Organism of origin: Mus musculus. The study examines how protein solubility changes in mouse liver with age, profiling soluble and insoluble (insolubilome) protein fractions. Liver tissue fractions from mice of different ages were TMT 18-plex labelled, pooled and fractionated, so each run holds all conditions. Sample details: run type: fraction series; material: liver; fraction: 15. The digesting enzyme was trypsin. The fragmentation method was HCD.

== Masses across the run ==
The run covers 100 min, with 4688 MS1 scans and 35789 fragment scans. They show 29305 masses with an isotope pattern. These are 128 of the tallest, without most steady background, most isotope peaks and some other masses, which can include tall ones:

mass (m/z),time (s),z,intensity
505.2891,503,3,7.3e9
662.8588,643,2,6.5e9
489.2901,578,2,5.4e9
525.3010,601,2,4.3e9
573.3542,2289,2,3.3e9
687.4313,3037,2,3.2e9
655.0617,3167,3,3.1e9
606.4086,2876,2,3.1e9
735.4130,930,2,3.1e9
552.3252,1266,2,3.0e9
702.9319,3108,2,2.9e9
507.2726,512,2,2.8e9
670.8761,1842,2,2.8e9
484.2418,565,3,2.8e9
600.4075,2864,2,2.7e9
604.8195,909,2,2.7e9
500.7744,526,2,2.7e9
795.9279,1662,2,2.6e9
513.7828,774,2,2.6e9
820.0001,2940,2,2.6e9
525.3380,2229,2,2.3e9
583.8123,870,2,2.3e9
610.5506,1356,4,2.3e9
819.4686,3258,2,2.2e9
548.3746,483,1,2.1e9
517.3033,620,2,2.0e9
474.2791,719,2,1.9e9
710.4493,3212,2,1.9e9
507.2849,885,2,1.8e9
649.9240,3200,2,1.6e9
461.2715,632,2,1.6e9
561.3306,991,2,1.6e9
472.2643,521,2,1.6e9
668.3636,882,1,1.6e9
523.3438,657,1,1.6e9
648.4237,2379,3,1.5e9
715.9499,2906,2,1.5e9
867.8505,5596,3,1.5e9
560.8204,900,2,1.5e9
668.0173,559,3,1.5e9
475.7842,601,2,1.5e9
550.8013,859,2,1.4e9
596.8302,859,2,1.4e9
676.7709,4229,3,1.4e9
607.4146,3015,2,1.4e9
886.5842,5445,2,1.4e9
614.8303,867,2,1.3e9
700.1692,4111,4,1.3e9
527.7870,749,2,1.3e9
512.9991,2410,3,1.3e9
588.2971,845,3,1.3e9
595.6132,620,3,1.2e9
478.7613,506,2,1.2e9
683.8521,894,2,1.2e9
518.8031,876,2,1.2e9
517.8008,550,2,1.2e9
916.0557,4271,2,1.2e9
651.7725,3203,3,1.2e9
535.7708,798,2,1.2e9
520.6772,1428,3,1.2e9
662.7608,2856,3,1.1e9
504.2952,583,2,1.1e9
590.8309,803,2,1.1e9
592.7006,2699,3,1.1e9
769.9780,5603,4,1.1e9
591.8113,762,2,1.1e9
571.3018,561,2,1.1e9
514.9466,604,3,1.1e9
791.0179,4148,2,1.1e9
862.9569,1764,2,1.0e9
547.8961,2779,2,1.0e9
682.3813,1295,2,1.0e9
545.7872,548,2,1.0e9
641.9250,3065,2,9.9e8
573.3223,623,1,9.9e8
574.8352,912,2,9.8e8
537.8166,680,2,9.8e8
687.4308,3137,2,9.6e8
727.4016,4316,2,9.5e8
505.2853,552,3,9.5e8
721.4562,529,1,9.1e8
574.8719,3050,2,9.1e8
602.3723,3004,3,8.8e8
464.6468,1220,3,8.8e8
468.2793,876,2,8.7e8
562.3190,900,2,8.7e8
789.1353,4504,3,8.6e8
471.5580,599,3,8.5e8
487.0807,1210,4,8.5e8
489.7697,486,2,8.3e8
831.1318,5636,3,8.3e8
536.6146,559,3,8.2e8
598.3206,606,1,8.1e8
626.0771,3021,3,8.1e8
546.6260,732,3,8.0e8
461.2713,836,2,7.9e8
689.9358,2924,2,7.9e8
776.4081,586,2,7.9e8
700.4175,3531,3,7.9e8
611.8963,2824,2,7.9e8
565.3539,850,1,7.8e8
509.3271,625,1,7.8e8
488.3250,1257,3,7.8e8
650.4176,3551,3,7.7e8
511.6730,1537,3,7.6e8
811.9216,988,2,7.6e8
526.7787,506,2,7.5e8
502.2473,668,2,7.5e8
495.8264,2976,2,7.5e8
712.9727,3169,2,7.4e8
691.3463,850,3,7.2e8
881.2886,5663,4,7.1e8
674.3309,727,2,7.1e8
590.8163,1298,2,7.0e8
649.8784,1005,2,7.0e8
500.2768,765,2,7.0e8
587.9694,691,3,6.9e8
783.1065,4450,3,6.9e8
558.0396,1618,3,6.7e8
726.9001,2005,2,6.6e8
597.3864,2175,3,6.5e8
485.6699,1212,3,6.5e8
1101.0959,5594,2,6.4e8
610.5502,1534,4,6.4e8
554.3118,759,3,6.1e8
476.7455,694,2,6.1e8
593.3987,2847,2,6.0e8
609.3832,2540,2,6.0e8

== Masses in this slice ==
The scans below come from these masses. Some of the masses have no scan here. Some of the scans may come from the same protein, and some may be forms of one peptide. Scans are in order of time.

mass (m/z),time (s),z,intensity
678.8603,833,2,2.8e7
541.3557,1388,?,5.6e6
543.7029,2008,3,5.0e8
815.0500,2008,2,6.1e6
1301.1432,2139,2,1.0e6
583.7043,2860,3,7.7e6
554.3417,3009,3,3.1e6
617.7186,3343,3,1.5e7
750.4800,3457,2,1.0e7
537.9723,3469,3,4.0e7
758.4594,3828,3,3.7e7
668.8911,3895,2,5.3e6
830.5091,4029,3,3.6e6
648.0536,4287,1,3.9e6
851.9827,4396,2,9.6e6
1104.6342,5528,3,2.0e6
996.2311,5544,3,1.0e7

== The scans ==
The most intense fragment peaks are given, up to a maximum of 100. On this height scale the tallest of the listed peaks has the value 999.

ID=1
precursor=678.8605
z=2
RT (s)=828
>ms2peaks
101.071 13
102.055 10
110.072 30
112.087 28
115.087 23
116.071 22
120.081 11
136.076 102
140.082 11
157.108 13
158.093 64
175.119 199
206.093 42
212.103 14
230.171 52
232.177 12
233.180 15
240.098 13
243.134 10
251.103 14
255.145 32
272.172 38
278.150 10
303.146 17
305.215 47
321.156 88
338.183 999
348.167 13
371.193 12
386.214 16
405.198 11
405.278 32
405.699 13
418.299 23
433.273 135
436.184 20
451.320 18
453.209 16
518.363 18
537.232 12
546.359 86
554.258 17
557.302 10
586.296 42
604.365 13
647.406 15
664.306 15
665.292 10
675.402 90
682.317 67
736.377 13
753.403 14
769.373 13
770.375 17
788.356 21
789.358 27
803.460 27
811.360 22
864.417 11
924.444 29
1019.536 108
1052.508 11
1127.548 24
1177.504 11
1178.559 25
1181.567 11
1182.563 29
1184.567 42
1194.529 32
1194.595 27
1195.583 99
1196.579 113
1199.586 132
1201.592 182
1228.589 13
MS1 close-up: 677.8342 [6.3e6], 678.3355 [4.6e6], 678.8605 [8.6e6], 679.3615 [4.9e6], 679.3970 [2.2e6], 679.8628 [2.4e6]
Assigned peaks: y1+ +R 175.119; y2+ +Y 338.183; y3+ +D 453.209; y4+ +T 554.258; y5+ +Q 682.317; y6+ +E 811.360; y7+ +L 924.444; b1+ +[+304.2071]-Q 433.273; b2+ +L 546.359; b3+ +E 675.402; b4+ +Q 803.460; b6+ +TD 1019.536; y1-H2O+ 157.108; y1-NH3+ 158.093; y2-NH3+ 321.156; y3-NH3+ 436.184; y4-NH3+ 537.232; y5-H2O+ 664.306; y5-NH3+ 665.292; a1+ 405.278; a2+ 518.363; a3+ 647.406; int. LE 243.134; int. LEQ 371.193; Imm-Q 101.071; Imm-E 102.055; Imm-R-NH3 112.087; Imm-Y 136.076; whole tag 305.215
Best match: [+304.2071]-QLEQTDYR
Confidence in the match: almost certain

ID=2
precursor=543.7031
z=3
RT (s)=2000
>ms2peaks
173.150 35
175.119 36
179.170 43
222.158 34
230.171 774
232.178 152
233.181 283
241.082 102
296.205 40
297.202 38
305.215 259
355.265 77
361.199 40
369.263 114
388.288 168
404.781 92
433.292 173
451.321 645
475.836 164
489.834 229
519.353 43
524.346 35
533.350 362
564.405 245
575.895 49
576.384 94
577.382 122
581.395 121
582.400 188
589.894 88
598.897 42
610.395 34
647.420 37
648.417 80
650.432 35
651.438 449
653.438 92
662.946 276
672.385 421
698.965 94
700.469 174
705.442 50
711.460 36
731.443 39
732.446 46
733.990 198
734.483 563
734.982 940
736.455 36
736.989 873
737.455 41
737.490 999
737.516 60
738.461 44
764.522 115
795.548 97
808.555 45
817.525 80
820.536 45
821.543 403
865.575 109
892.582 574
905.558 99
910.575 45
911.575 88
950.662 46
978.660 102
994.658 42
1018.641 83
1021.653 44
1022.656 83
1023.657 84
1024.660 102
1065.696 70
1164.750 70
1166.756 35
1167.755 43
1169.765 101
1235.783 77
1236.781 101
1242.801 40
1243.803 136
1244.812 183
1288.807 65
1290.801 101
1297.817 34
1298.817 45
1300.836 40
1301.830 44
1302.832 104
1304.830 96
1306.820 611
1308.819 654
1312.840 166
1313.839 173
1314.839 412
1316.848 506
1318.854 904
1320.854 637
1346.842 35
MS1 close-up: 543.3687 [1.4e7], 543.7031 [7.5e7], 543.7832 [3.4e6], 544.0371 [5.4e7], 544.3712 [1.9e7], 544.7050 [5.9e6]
Assigned peaks: y1+ +K[+304.2071] 451.321; y2+ +L 564.405; y3+ +S 651.438; y4+ +L 764.522; y5+ +G 821.543; y6+ +A 892.582; b1+ +[+304.2071]-K[+304.2071] 737.516; b1++ 369.263; b2+ +A 808.555; b2++ 404.781; b3+ +G 865.575; b3++ 433.292; b4+ +L 978.660; b4++ 489.834; b5+ +S 1065.696; b5++ 533.350; b6++ +L 589.894; b5-H2O++ 524.346; a4+ 950.662; whole tag 305.215
Best match: [+304.2071]-K[+304.2071]AGLSLK[+304.2071]
Confidence in the match: almost certain

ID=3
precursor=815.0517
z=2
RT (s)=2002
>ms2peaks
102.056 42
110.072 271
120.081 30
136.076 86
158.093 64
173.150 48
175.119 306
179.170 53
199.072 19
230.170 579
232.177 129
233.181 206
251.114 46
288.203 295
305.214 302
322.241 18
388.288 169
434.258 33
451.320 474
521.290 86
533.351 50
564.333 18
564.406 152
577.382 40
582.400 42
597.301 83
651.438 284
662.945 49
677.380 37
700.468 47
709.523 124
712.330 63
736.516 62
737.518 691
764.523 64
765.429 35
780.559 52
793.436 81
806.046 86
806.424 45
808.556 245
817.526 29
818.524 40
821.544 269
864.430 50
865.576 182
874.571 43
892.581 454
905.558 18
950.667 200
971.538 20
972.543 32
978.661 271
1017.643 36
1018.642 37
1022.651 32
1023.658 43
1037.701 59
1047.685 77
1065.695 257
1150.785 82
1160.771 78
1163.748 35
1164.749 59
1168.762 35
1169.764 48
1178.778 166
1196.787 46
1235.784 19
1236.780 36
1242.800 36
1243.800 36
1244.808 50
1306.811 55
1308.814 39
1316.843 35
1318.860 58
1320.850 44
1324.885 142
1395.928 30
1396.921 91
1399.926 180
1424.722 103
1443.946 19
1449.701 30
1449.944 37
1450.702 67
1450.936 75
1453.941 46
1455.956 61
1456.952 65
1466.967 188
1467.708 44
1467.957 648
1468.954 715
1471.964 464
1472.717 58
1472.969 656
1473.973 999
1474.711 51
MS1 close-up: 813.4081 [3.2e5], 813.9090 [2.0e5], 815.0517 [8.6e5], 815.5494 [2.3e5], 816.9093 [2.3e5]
Same neutral mass as scan 2, in a different charge state and at about the same time. The peaks in common include scan 2's b5+, b5++, y1+, y2+, y3+, y4+, y5+ and y6+.
Assigned peaks: y1+ +K[+304.2071] 451.320; y2+ +L 564.406; y3+ +S 651.438; y4+ +L 764.523; y5+ +G 821.544; y6+ +A 892.581; b1+ +[+304.2071]-K[+304.2071] 737.518; b2+ +A 808.556; b3+ +G 865.576; b4+ +L 978.661; b5+ +S 1065.695; b5++ 533.351; b6+ +L 1178.778; y6-H2O+ 874.571; b5-H2O+ 1047.685; b6-H2O+ 1160.771; a1+ 709.523; a2+ 780.559; a4+ 950.667; a5+ 1037.701; a6+ 1150.785; prec-H2O++ 806.046; whole tag 305.214
Best match: [+304.2071]-K[+304.2071]AGLSLK[+304.2071]
Confidence in the match: almost certain

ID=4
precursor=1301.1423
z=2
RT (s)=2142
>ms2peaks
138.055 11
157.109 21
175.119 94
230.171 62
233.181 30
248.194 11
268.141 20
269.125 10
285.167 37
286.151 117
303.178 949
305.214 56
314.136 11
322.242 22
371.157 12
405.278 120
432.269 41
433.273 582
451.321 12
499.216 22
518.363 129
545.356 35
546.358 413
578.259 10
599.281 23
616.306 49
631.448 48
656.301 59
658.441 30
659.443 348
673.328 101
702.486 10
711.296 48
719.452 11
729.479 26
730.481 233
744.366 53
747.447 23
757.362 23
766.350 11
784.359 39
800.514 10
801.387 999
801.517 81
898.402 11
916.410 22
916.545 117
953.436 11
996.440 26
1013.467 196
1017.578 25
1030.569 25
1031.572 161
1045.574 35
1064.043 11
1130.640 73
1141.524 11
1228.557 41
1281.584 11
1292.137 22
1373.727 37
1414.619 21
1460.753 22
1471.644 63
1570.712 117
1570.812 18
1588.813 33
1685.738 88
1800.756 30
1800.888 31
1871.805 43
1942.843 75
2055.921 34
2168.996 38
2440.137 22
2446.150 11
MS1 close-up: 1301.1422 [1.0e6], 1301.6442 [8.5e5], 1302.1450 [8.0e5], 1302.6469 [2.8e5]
Assigned peaks: y1+ +R 175.119; y2+ +Q 303.178; y5+ +PTD 616.306; y6+ +G 673.328; y7+ +A 744.366; y8+ +G 801.387; y9+ +D 916.410; y10+ +P 1013.467; y11+ +Q 1141.524; y12+ +S 1228.557; y14+ +DA 1414.619; y15+ +G 1471.644; y16+ +V 1570.712; y17+ +D 1685.738; y18+ +D 1800.756; y19+ +A 1871.805; y20+ +A 1942.843; y21+ +L 2055.921; y22+ +I 2168.996; b1+ +[+304.2071]-Q 433.273; b2+ +I 546.358; b3+ +L 659.443; b4+ +A 730.481; b5+ +A 801.517; b6+ +D 916.545; b7+ +D 1031.572; b8+ +V 1130.640; b11+ +GDA 1373.727; b12+ +S 1460.753; b13+ +Q 1588.813; b15+ +PD 1800.888; y1-H2O+ 157.109; y2-H2O+ 285.167; y2-NH3+ 286.151; y5-NH3+ 599.281; y6-NH3+ 656.301; y8-NH3+ 784.359; y9-H2O+ 898.402; y10-NH3+ 996.440; y13-H2O+ 1281.584; b13-H2O+ 1570.812; a1+ 405.278; a2+ 518.363; a3+ 631.448; a4+ 702.486; prec-H2O++ 1292.137; int. PTD 314.136; int. GPTD 371.157; whole tag 305.214
Best match: [+304.2071]-QILAADDVGDASQPDGAGPTDQR
Confidence in the match: almost certain

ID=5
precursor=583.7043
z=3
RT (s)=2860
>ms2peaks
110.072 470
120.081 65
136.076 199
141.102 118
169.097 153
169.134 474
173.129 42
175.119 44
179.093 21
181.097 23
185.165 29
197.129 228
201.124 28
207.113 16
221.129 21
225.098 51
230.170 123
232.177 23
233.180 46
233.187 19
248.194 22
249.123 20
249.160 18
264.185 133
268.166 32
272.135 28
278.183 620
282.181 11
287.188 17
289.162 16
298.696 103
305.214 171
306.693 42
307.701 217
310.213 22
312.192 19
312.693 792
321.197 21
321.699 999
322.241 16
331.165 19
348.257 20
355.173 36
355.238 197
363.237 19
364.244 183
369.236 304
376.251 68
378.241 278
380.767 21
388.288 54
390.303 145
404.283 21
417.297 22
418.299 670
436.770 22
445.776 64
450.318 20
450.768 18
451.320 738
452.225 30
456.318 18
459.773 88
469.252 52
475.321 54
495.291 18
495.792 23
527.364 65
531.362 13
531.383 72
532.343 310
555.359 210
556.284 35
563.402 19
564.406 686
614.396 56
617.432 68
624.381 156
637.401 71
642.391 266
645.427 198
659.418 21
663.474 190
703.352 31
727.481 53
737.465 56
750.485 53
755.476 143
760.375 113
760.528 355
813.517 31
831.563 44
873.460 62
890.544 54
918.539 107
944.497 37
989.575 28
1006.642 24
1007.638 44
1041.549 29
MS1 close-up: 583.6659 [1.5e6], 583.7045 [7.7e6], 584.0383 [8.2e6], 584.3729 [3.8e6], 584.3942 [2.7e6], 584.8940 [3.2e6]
Assigned peaks: y1+ +K[+304.2071] 451.320; y2+ +I 564.406; y3+ +V 663.474; y4+ +P 760.528; y4++ 380.767; y5+ +A 831.563; b1+ +[+304.2071]-L 418.299; b2+ +H 555.359; b2++ 278.183; b3+ +S 642.391; b3++ 321.699; b4+ +L 755.476; b4++ 378.241; b5+ +Y 918.539; b5++ 459.773; b6+ +A 989.575; b6++ 495.291; b3-H2O+ 624.381; b3-H2O++ 312.693; b4-H2O+ 737.465; b4-H2O++ 369.236; b5-H2O++ 450.768; a1+ 390.303; a2+ 527.364; a3+ 614.396; a4+ 727.481; a5+ 890.544; int. AP-CO 141.102; int. AP 169.097; int. PV-CO 169.134; int. SL-CO 173.129; int. PV 197.129; int. SL 201.124; int. HS 225.098; int. APV 268.166; int. PVI 310.213; Imm-H 110.072; Imm-Y 136.076; whole tag 305.214
Best match: [+304.2071]-LHSLYAPVIK[+304.2071]
Confidence in the match: almost certain

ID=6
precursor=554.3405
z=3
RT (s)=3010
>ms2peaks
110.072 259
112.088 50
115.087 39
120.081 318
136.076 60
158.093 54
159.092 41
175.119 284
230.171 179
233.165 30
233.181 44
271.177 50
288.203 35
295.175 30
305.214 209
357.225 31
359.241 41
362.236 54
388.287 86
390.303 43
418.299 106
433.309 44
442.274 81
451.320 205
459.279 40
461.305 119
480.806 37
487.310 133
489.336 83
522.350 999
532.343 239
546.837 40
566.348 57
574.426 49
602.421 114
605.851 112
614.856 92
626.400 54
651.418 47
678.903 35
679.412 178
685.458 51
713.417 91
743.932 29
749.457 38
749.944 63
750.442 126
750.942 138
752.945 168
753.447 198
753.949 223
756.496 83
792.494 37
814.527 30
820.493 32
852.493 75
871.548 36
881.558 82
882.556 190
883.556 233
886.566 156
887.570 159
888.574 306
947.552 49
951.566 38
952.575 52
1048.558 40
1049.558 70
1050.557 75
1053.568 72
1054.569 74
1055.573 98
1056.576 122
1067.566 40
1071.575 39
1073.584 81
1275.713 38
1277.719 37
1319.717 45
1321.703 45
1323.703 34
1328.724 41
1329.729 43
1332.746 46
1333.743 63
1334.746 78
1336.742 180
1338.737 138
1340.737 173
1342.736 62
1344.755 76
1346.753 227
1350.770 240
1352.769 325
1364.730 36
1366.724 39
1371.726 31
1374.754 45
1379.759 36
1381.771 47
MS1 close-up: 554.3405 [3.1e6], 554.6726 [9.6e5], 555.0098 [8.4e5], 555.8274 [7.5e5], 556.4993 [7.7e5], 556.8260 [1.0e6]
Assigned peaks: y1+ +K[+304.2071] 451.320; y2+ +D 566.348; y3+ +F 713.417; b1+ +[+304.2071]-G 362.236; b2+ +V 461.305; b3+ +A 532.343; b4+ +F 679.412; b5+ +I 792.494; b8++ +RFD 605.851; y4-NH3+ 852.493; a2+ 433.309; a4+ 651.418; Imm-R-NH3 112.088; Imm-F 120.081; whole tag 305.214
Best match: [+304.2071]-GVAFIRFDK[+304.2071]
Confidence in the match: highly likely

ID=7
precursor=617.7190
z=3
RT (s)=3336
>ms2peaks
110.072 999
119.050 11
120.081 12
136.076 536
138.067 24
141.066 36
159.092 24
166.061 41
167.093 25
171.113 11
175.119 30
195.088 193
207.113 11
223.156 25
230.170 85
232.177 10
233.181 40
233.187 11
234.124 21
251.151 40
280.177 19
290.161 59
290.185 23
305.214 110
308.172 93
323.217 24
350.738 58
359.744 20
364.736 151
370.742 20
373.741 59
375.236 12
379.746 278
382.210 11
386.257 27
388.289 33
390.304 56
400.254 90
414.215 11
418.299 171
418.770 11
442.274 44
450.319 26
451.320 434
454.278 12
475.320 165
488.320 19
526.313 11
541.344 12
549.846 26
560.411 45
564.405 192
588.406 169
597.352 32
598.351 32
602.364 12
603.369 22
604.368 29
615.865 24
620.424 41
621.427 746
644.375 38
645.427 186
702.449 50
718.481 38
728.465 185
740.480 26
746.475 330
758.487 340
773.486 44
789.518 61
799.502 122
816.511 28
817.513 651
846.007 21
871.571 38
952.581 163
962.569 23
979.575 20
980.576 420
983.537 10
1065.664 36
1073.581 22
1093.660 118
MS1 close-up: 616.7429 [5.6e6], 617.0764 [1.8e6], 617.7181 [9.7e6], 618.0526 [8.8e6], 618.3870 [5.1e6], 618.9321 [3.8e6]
Assigned peaks: y1+ +K[+304.2071] 451.320; y2+ +I 564.405; y3+ +G 621.427; y4+ +H 758.487; y4++ 379.746; y5+ +I 871.571; b1+ +[+304.2071]-L 418.299; b2+ +G 475.320; b3+ +L 588.406; b4+ +G 645.427; b5+ +T 746.475; b6+ +A 817.513; b7+ +Y 980.576; b8+ +I 1093.660; b9++ +H 615.865; b10++ +G 644.375; y4-H2O+ 740.480; b5-H2O+ 728.465; b6-H2O+ 799.502; b7-H2O+ 962.569; a1+ 390.304; a3+ 560.411; a5+ 718.481; a6+ 789.518; a7+ 952.581; a8+ 1065.664; int. HG-CO 167.093; int. GL 171.113; int. HG 195.088; int. IH-CO 223.156; int. IH 251.151; int. IHG 308.172; int. YIH 414.215; Imm-H 110.072; Imm-Y 136.076; whole tag 305.214
Best match: [+304.2071]-LGLGTAYIHGIK[+304.2071]
Confidence in the match: almost certain

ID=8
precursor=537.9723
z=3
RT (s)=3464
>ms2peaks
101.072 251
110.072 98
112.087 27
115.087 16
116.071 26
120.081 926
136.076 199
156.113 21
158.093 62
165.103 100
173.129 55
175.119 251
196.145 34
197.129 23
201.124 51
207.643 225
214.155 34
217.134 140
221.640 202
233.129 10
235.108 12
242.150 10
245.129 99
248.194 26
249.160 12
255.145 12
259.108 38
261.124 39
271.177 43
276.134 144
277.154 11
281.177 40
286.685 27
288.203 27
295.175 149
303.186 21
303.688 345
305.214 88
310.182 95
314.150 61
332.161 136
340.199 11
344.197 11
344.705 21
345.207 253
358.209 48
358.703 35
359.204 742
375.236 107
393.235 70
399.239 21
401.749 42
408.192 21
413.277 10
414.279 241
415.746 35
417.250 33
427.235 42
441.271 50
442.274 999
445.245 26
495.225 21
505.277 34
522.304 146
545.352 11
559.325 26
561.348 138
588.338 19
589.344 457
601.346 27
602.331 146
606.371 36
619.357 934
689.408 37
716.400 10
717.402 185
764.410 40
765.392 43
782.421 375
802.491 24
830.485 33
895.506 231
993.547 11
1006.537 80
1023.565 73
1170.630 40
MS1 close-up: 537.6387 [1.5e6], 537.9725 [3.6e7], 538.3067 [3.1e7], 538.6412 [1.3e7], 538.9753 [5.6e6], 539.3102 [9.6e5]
Assigned peaks: y1+ +R 175.119; y2+ +L 288.203; y3+ +S 375.236; y4+ +F 522.304; y5+ +P 619.357; y5++ 310.182; y6+ +Y 782.421; y7+ +I 895.506; y8+ +Q 1023.565; y9+ +F 1170.630; b1+ +[+304.2071]-H 442.274; b1++ 221.640; b2+ +F 589.344; b2++ 295.175; b3+ +Q 717.402; b3++ 359.204; b4+ +I 830.485; b4++ 415.746; b5+ +Y 993.547; y1-NH3+ 158.093; y2-NH3+ 271.177; y3-NH3+ 358.209; y4-NH3+ 505.277; y5-H2O+ 601.346; y5-NH3+ 602.331; y6-H2O+ 764.410; y6-NH3+ 765.392; y8-NH3+ 1006.537; a1+ 414.279; a2+ 561.348; a3+ 689.408; a4+ 802.491; int. SL-CO 173.129; int. SL 201.124; int. QI-CO 214.155; int. PF-CO 217.134; int. YP-CO 233.129; int. FS 235.108; int. QI 242.150; int. PF 245.129; int. IY-CO 249.160; int. YP 261.124; int. FQ 276.134; int. IY 277.154; int. PFS-H2O 314.150; int. PFS 332.161; int. YPF 408.192; int. PFSL 445.245; int. YPFS 495.225; Imm-Q 101.072; Imm-H 110.072; Imm-R-NH3 112.087; Imm-F 120.081; Imm-Y 136.076; whole tag 305.214
Best match: [+304.2071]-HFQIYPFSLR
Confidence in the match: almost certain

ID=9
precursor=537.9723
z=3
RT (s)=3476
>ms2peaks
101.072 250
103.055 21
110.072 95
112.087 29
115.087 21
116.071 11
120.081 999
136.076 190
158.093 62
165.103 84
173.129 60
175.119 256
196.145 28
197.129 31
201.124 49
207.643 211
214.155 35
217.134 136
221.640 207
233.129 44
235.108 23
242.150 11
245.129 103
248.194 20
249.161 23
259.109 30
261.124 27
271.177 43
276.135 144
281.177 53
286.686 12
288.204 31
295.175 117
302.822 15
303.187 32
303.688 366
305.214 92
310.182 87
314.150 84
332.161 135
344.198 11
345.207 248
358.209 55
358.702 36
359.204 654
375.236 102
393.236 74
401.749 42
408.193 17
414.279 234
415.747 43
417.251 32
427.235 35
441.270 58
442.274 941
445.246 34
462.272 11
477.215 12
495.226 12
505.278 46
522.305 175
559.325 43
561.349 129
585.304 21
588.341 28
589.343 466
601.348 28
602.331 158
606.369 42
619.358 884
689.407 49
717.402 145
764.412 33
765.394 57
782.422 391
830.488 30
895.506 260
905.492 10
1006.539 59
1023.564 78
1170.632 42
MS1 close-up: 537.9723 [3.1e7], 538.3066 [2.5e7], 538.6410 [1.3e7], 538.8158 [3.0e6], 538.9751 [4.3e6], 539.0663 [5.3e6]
The same precursor as scan 8 and at about the same time. Recurring here: scan 8's y3+, y4+, y5+, y5++, y6+, y7+, y8+ and y9+.
Assigned peaks: y1+ +R 175.119; y2+ +L 288.204; y3+ +S 375.236; y4+ +F 522.305; y5+ +P 619.358; y5++ 310.182; y6+ +Y 782.422; y7+ +I 895.506; y8+ +Q 1023.564; y9+ +F 1170.632; b1+ +[+304.2071]-H 442.274; b1++ 221.640; b2+ +F 589.343; b2++ 295.175; b3+ +Q 717.402; b3++ 359.204; b4+ +I 830.488; b4++ 415.747; y1-NH3+ 158.093; y2-NH3+ 271.177; y3-NH3+ 358.209; y4-NH3+ 505.278; y5-H2O+ 601.348; y5-NH3+ 602.331; y6-H2O+ 764.412; y6-NH3+ 765.394; y8-NH3+ 1006.539; a1+ 414.279; a2+ 561.349; a3+ 689.407; int. SL-CO 173.129; int. SL 201.124; int. QI-CO 214.155; int. PF-CO 217.134; int. YP-CO 233.129; int. FS 235.108; int. QI 242.150; int. PF 245.129; int. YP 261.124; int. FQ 276.135; int. PFS-H2O 314.150; int. PFS 332.161; int. YPF 408.193; int. PFSL 445.246; int. YPFS 495.226; Imm-Q 101.072; Imm-H 110.072; Imm-R-NH3 112.087; Imm-F 120.081; Imm-Y 136.076; whole tag 305.214
Best match: [+304.2071]-HFQIYPFSLR
Confidence in the match: almost certain

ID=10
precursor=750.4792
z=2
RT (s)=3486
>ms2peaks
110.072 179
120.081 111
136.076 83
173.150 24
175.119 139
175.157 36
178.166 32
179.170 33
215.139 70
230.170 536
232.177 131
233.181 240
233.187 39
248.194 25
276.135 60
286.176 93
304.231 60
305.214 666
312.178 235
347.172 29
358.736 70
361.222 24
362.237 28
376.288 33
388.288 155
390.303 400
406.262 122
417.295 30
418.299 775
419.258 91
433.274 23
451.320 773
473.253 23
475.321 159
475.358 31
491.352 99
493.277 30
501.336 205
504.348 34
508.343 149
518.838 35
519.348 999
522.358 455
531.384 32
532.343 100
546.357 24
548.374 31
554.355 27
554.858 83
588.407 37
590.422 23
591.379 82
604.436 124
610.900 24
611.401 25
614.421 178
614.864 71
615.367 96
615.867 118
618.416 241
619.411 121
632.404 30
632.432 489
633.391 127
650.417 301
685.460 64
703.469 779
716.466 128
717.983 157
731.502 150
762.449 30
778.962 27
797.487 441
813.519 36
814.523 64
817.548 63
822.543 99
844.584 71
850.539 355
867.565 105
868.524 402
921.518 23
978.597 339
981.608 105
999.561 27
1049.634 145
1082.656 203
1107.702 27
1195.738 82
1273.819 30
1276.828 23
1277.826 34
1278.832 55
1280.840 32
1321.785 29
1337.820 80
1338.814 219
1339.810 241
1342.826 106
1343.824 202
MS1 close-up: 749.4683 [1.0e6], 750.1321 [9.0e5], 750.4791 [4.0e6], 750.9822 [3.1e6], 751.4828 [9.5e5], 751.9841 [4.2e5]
Assigned peaks: y1+ +K[+304.2071] 451.320; y2+ +A 522.358; y3+ +Q 650.417; y4+ +F 797.487; y5+ +A 868.524; y6+ +I 981.608; y7+ +T 1082.656; b1+ +[+304.2071]-L 418.299; b2+ +T 519.348; b3+ +I 632.432; b4+ +A 703.469; b5+ +F 850.539; b6+ +Q 978.597; b7+ +A 1049.634; y2-H2O+ 504.348; y3-H2O+ 632.404; y3-NH3+ 633.391; b2-H2O+ 501.336; b3-H2O+ 614.421; b4-H2O+ 685.460; a1+ 390.303; a2+ 491.352; a3+ 604.436; a5+ 822.543; int. TI 215.139; int. FQ 276.135; int. TIA 286.176; int. AFQ 347.172; Imm-F 120.081; whole tag 305.214
Best match: [+304.2071]-LTIAFQAK[+304.2071]
Confidence in the match: almost certain

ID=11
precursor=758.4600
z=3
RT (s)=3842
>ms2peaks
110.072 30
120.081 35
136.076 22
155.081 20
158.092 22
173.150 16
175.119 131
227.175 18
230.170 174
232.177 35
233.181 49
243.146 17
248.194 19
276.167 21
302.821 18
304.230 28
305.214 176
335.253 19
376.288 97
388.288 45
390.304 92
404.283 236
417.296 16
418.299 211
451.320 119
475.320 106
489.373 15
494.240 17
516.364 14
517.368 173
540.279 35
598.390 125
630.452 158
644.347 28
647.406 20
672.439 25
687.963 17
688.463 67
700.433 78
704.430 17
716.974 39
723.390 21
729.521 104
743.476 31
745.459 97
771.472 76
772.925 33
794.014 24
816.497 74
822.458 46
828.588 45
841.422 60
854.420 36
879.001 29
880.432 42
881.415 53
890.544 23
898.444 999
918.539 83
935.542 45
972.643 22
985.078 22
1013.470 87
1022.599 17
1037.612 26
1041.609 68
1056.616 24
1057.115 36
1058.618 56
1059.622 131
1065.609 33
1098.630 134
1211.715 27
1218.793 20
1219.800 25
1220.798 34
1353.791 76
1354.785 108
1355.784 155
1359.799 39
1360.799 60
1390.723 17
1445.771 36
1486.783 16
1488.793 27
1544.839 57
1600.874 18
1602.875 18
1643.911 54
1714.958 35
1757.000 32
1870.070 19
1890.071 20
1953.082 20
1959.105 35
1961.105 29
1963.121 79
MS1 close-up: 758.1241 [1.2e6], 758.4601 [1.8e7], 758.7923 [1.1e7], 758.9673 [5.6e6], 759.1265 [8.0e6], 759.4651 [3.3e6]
Assigned peaks: y1+ +R 175.119; y2+ +T 276.167; y4+ +YT 540.279; y7+ +PGF 841.422; y8+ +G 898.444; y9+ +D 1013.470; y10+ +K[+304.2071] 1445.771; y10++ 723.390; y11+ +V 1544.839; y11++ 772.925; y12+ +V 1643.911; y12++ 822.458; y13+ +I 1757.000; y13++ 879.001; y14+ +I 1870.070; y14++ 935.542; b1+ +[+304.2071]-V 404.283; b2+ +I 517.368; b3+ +I 630.452; b4+ +V 729.521; b5+ +V 828.588; b7++ +K[+304.2071]D 688.463; b8++ +G 716.974; b10++ +PG 794.014; y1-NH3+ 158.092; y8-H2O+ 880.432; y8-NH3+ 881.415; b14-NH3++ 1041.609; a1+ 376.288; a2+ 489.373; int. GP 155.081; int. II 227.175; int. VK[+304.2071]D 647.406; int. VK[+304.2071]DG 704.430; Imm-F 120.081; Imm-Y 136.076; whole tag 305.214
Best match: [+304.2071]-VIIVVK[+304.2071]DGPGFYTTR
Confidence in the match: almost certain
Apparently also in the isolation window: [+304.2071]-LGPQAFFK[+304.2071]/2 at m/z 758.46, with y1+ 451.320; b2+ 475.320; y2+ 598.390; b4+ 700.433; y3+ 745.459; b5+ 771.472; y4+ 816.497; b6+ 918.539; b7+ 1065.609; y7+ 1098.630

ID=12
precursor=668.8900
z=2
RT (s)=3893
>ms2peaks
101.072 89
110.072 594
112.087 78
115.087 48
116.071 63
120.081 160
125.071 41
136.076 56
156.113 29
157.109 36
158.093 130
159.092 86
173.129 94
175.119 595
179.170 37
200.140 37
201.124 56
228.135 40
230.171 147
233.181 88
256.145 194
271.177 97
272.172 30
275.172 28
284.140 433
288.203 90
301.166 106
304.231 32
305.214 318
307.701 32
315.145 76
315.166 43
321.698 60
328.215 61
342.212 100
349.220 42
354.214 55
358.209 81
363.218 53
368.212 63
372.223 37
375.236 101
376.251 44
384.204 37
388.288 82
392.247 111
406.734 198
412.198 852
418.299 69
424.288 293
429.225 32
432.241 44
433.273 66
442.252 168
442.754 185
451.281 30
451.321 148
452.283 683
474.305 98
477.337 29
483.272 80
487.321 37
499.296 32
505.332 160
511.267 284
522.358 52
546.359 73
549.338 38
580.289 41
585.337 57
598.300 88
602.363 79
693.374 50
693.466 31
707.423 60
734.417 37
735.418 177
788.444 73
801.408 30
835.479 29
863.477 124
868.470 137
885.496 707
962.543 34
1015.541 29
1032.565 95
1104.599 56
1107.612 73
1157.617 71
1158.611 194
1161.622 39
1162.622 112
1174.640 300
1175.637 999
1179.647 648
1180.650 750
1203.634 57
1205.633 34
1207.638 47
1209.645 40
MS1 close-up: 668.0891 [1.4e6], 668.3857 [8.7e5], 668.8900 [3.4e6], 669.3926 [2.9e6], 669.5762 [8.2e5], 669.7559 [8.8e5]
Assigned peaks: y1+ +R 175.119; y2+ +L 288.203; y3+ +S 375.236; y4+ +V 474.305; y5+ +Q 602.363; y6+ +W 788.444; y7+ +P 885.496; b1+ +[+304.2071]-F 452.283; b2+ +P 549.338; b3+ +W 735.418; b4+ +Q 863.477; b5+ +V 962.543; y1-H2O+ 157.109; y1-NH3+ 158.093; y2-NH3+ 271.177; y3-NH3+ 358.209; y5-NH3+ 585.337; y7-NH3+ 868.470; a1+ 424.288; a3+ 707.423; a4+ 835.479; int. QVS 315.166; int. PWQ 412.198; int. PWQV 511.267; int. PWQVS 598.300; Imm-Q 101.072; Imm-R-NH3 112.087; Imm-F 120.081; Imm-W 159.092; whole tag 305.214
Best match: [+304.2071]-FPWQVSLR
Confidence in the match: almost certain

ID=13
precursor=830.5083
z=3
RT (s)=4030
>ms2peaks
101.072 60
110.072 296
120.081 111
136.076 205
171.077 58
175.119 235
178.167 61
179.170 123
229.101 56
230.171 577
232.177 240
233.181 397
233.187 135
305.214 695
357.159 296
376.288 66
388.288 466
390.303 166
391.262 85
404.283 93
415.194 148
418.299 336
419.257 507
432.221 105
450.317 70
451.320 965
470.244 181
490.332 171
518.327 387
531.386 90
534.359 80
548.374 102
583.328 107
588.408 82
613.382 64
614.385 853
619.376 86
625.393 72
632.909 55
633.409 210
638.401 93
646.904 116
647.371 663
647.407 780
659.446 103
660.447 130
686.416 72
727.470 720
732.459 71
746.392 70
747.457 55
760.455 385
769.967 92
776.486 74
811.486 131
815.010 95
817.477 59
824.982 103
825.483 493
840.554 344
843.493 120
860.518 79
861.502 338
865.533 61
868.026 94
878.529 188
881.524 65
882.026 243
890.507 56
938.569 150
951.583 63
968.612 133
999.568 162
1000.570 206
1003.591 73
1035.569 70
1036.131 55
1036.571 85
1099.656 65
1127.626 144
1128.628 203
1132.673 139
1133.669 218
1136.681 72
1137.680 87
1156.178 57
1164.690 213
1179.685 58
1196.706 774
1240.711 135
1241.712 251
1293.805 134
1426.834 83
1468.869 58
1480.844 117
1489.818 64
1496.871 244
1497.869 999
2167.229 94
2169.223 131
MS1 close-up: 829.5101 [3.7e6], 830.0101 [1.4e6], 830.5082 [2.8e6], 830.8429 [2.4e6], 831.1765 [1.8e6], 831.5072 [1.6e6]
Assigned peaks: y1+ +K[+304.2071] 451.320; y2+ +Y 614.385; y3+ +L 727.470; y4+ +I 840.554; y5+ +Q 968.612; y6+ +M 1099.656; y7+ +P 1196.706; y8++ +K[+304.2071] 815.010; y9++ +T 865.533; y12++ +VEL 1036.131; b1+ +[+304.2071]-N 419.257; b2+ +V 518.327; b3+ +E 647.371; b4+ +L 760.455; b5+ +T 861.502; b6+ +K[+304.2071] 1293.805; b6++ 647.407; b9++ +PMQ 825.483; b10++ +I 882.026; b11++ +L 938.569; y5-NH3+ 951.583; y7-NH3+ 1179.685; b5-H2O+ 843.493; b6-H2O++ 638.401; a1+ 391.262; a2+ 490.332; a3+ 619.376; a4+ 732.459; int. PM 229.101; int. PMQ 357.159; int. PMQI 470.244; int. TK[+304.2071] 534.359; int. PMQIL 583.328; int. PMQILY 746.392; int. ELTK[+304.2071] 776.486; Imm-Q 101.072; Imm-Y 136.076; whole tag 305.214
Best match: [+304.2071]-NVELTK[+304.2071]PMQILYK[+304.2071]
Confidence in the match: almost certain

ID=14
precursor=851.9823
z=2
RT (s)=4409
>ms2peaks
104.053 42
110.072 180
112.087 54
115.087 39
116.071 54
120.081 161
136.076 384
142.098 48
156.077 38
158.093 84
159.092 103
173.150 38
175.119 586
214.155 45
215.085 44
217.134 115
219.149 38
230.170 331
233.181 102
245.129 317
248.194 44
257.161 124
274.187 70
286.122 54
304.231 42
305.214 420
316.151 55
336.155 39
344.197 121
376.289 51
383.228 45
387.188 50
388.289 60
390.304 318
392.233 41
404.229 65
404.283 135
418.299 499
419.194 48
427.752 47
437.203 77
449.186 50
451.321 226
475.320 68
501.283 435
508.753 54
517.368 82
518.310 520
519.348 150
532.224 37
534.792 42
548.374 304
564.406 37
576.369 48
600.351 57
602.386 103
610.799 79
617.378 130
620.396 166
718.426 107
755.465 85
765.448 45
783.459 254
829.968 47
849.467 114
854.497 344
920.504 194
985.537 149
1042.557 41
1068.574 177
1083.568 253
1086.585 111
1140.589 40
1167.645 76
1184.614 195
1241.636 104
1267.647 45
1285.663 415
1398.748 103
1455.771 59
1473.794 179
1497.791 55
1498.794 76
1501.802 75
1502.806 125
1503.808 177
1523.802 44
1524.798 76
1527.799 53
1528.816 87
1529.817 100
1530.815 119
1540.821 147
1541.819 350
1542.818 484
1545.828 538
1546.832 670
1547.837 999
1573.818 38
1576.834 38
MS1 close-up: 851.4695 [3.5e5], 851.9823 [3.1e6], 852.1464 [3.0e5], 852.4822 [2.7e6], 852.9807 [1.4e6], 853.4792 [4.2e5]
Assigned peaks: y1+ +R 175.119; y2+ +V 274.187; y4+ +PF 518.310; y5+ +V 617.378; y6+ +T 718.426; y7+ +M 849.467; y8+ +A 920.504; y9+ +Y 1083.568; y10+ +T 1184.614; y11+ +T 1285.663; b1+ +[+304.2071]-L 418.299; b2+ +T 519.348; b3+ +T 620.396; b4+ +Y 783.459; b5+ +A 854.497; b6+ +M 985.537; b7+ +T 1086.585; y1-NH3+ 158.093; y2-NH3+ 257.161; y3-NH3+ 404.229; y4-NH3+ 501.283; y5-NH3+ 600.351; y11-H2O+ 1267.647; b3-H2O+ 602.386; b4-H2O+ 765.448; b7-H2O+ 1068.574; b8-H2O+ 1167.645; a1+ 390.304; a4+ 755.465; int. PF-CO 217.134; int. PF 245.129; int. TYA 336.155; int. VPF 344.197; int. TTYA 437.203; Imm-M 104.053; Imm-R-NH3 112.087; Imm-F 120.081; Imm-Y 136.076; whole tag 305.214
Best match: [+304.2071]-LTTYAMTVPFVR
Confidence in the match: almost certain

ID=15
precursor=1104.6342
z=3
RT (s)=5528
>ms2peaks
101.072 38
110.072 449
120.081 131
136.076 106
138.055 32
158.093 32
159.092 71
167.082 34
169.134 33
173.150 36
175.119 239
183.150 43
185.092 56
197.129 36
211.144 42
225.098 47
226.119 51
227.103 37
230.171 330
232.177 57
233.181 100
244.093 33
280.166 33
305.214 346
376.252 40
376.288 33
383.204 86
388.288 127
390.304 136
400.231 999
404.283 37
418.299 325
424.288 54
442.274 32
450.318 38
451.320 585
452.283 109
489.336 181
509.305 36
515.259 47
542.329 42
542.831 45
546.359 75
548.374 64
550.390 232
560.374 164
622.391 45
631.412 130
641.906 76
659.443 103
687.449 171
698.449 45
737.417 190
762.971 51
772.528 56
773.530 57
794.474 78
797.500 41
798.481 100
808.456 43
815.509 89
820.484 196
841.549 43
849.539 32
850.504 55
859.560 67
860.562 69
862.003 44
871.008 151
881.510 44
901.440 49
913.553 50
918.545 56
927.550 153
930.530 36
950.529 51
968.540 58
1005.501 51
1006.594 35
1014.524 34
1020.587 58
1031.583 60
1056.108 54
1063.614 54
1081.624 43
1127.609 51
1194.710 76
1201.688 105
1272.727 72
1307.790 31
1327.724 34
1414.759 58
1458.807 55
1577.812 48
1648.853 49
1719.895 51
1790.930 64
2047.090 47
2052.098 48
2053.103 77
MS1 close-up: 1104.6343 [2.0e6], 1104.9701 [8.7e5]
Assigned peaks: y1+ +K[+304.2071] 451.320; y2+ +V 550.390; y3+ +H 687.449; y4+ +Q 815.509; y5+ +D 930.530; y6+ +T 1031.583; y8+ +GL 1201.688; y9+ +A 1272.727; y10+ +W 1458.807; b1+ +[+304.2071]-F 452.283; b2+ +G 509.305; b3+ +L 622.391; b4+ +D 737.417; b5+ +L 850.504; b6++ +K[+304.2071] 641.906; b7++ +L 698.449; b8++ +E 762.971; b9++ +D 820.484; b10++ +T 871.008; b11++ +L 927.550; b12++ +W 1020.587; b13++ +A 1056.108; y4-H2O+ 797.500; y4-NH3+ 798.481; b10-H2O++ 862.003; b11-H2O++ 918.545; a1+ 424.288; Imm-Q 101.072; Imm-H 110.072; Imm-F 120.081; Imm-W 159.092; whole tag 305.214
Best match: [+304.2071]-FGLDLK[+304.2071]LEDTLWAGLTDQHVK[+304.2071]
Confidence in the match: almost certain

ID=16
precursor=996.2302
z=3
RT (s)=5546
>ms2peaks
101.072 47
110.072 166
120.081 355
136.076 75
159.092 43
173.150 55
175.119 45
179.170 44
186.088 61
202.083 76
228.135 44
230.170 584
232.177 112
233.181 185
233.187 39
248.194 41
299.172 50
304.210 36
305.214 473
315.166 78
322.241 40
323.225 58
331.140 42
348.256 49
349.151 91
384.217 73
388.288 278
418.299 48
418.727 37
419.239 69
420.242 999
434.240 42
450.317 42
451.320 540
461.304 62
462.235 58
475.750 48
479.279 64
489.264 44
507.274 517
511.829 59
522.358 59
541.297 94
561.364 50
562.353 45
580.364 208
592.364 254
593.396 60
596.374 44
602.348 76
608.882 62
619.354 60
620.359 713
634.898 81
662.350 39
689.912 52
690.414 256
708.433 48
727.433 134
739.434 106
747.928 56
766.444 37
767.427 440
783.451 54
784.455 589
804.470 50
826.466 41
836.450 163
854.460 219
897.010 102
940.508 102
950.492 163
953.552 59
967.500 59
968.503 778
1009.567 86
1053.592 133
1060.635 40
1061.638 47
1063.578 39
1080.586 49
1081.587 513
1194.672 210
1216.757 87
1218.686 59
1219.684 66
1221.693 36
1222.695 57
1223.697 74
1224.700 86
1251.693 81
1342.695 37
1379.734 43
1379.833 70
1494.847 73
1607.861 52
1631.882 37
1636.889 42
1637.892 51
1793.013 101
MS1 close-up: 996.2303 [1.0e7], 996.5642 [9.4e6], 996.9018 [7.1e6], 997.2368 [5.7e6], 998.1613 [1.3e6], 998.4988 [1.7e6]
Assigned peaks: y1+ +K[+304.2071] 451.320; y2+ +E 580.364; y3+ +F 727.433; y4+ +G 784.455; y5+ +K[+304.2071] 1216.757; y5++ 608.882; y6+ +Y 1379.833; y6++ 690.414; y7+ +D 1494.847; y7++ 747.928; y8++ +L 804.470; y10+ +GQ 1793.013; y10++ 897.010; y11++ +I 953.552; b1+ +[+304.2071]-D 420.242; b2+ +S 507.274; b3+ +I 620.359; b4+ +F 767.427; b5+ +S 854.460; b6+ +N 968.503; b7+ +L 1081.587; b8+ +I 1194.672; b9+ +G 1251.693; b12+ +QLD 1607.861; y2-H2O+ 562.353; y4-H2O+ 766.444; y4-NH3++ 384.217; b2-H2O+ 489.264; b3-H2O+ 602.348; b5-H2O+ 836.450; b6-H2O+ 950.492; b7-H2O+ 1063.578; a2+ 479.279; a3+ 592.364; a4+ 739.434; a5+ 826.466; a6+ 940.508; a7+ 1053.592; a9+ 1223.697; int. GQ 186.088; int. SN 202.083; int. NL 228.135; int. IGQ 299.172; int. SNL 315.166; int. FSN-H2O 331.140; int. FSN 349.151; int. IFSN 462.235; int. YK[+304.2071] 596.374; Imm-Q 101.072; Imm-F 120.081; Imm-Y 136.076; whole tag 305.214; a9+ isotope 1224.700
Best match: [+304.2071]-DSIFSNLIGQLDYK[+304.2071]GFEK[+304.2071]
Confidence in the match: almost certain

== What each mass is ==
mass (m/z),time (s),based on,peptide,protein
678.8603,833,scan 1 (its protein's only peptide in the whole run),[+304.2071]-QLEQTDYR,Myd88 (rests on one peptide)
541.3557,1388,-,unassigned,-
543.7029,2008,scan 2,[+304.2071]-K[+304.2071]AGLSLK[+304.2071],Acaa2
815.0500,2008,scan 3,[+304.2071]-K[+304.2071]AGLSLK[+304.2071],Acaa2
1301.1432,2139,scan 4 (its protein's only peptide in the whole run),[+304.2071]-QILAADDVGDASQPDGAGPTDQR,Zbtb7a (rests on one peptide)
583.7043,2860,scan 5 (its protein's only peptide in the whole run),[+304.2071]-LHSLYAPVIK[+304.2071],Prex1 (rests on one peptide)
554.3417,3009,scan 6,[+304.2071]-GVAFIRFDK[+304.2071],Elavl1
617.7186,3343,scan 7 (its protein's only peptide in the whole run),[+304.2071]-LGLGTAYIHGIK[+304.2071],Dpm1 (rests on one peptide)
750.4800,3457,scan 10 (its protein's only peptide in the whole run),[+304.2071]-LTIAFQAK[+304.2071],Csde1 (rests on one peptide)
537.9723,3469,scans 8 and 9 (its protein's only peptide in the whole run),[+304.2071]-HFQIYPFSLR,Selenoi (rests on one peptide)
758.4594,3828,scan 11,[+304.2071]-VIIVVK[+304.2071]DGPGFYTTR,Hadha
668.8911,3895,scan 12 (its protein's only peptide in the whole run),[+304.2071]-FPWQVSLR,Tmprss9 (rests on one peptide)
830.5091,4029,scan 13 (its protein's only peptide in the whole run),[+304.2071]-NVELTK[+304.2071]PMQILYK[+304.2071],Cnot1 (rests on one peptide)
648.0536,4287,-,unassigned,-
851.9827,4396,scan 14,[+304.2071]-LTTYAMTVPFVR,Hadha
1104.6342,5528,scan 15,[+304.2071]-FGLDLK[+304.2071]LEDTLWAGLTDQHVK[+304.2071],Acaa2
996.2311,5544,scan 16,[+304.2071]-DSIFSNLIGQLDYK[+304.2071]GFEK[+304.2071],Hadha

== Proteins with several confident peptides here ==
- Scans 2, 3 and 15: 2 peptides of 3-ketoacyl-CoA thiolase, mitochondrial (Acaa2, Q8BWT1). These scans cover residues 138-158 and 306-312 of its 397 residues.
- Scans 11, 14 and 16: 3 peptides of Trifunctional enzyme subunit alpha, mitochondrial (Hadha, Q8BMS1). These scans cover residues 268-279, 423-440 and 535-549 of its 763 residues.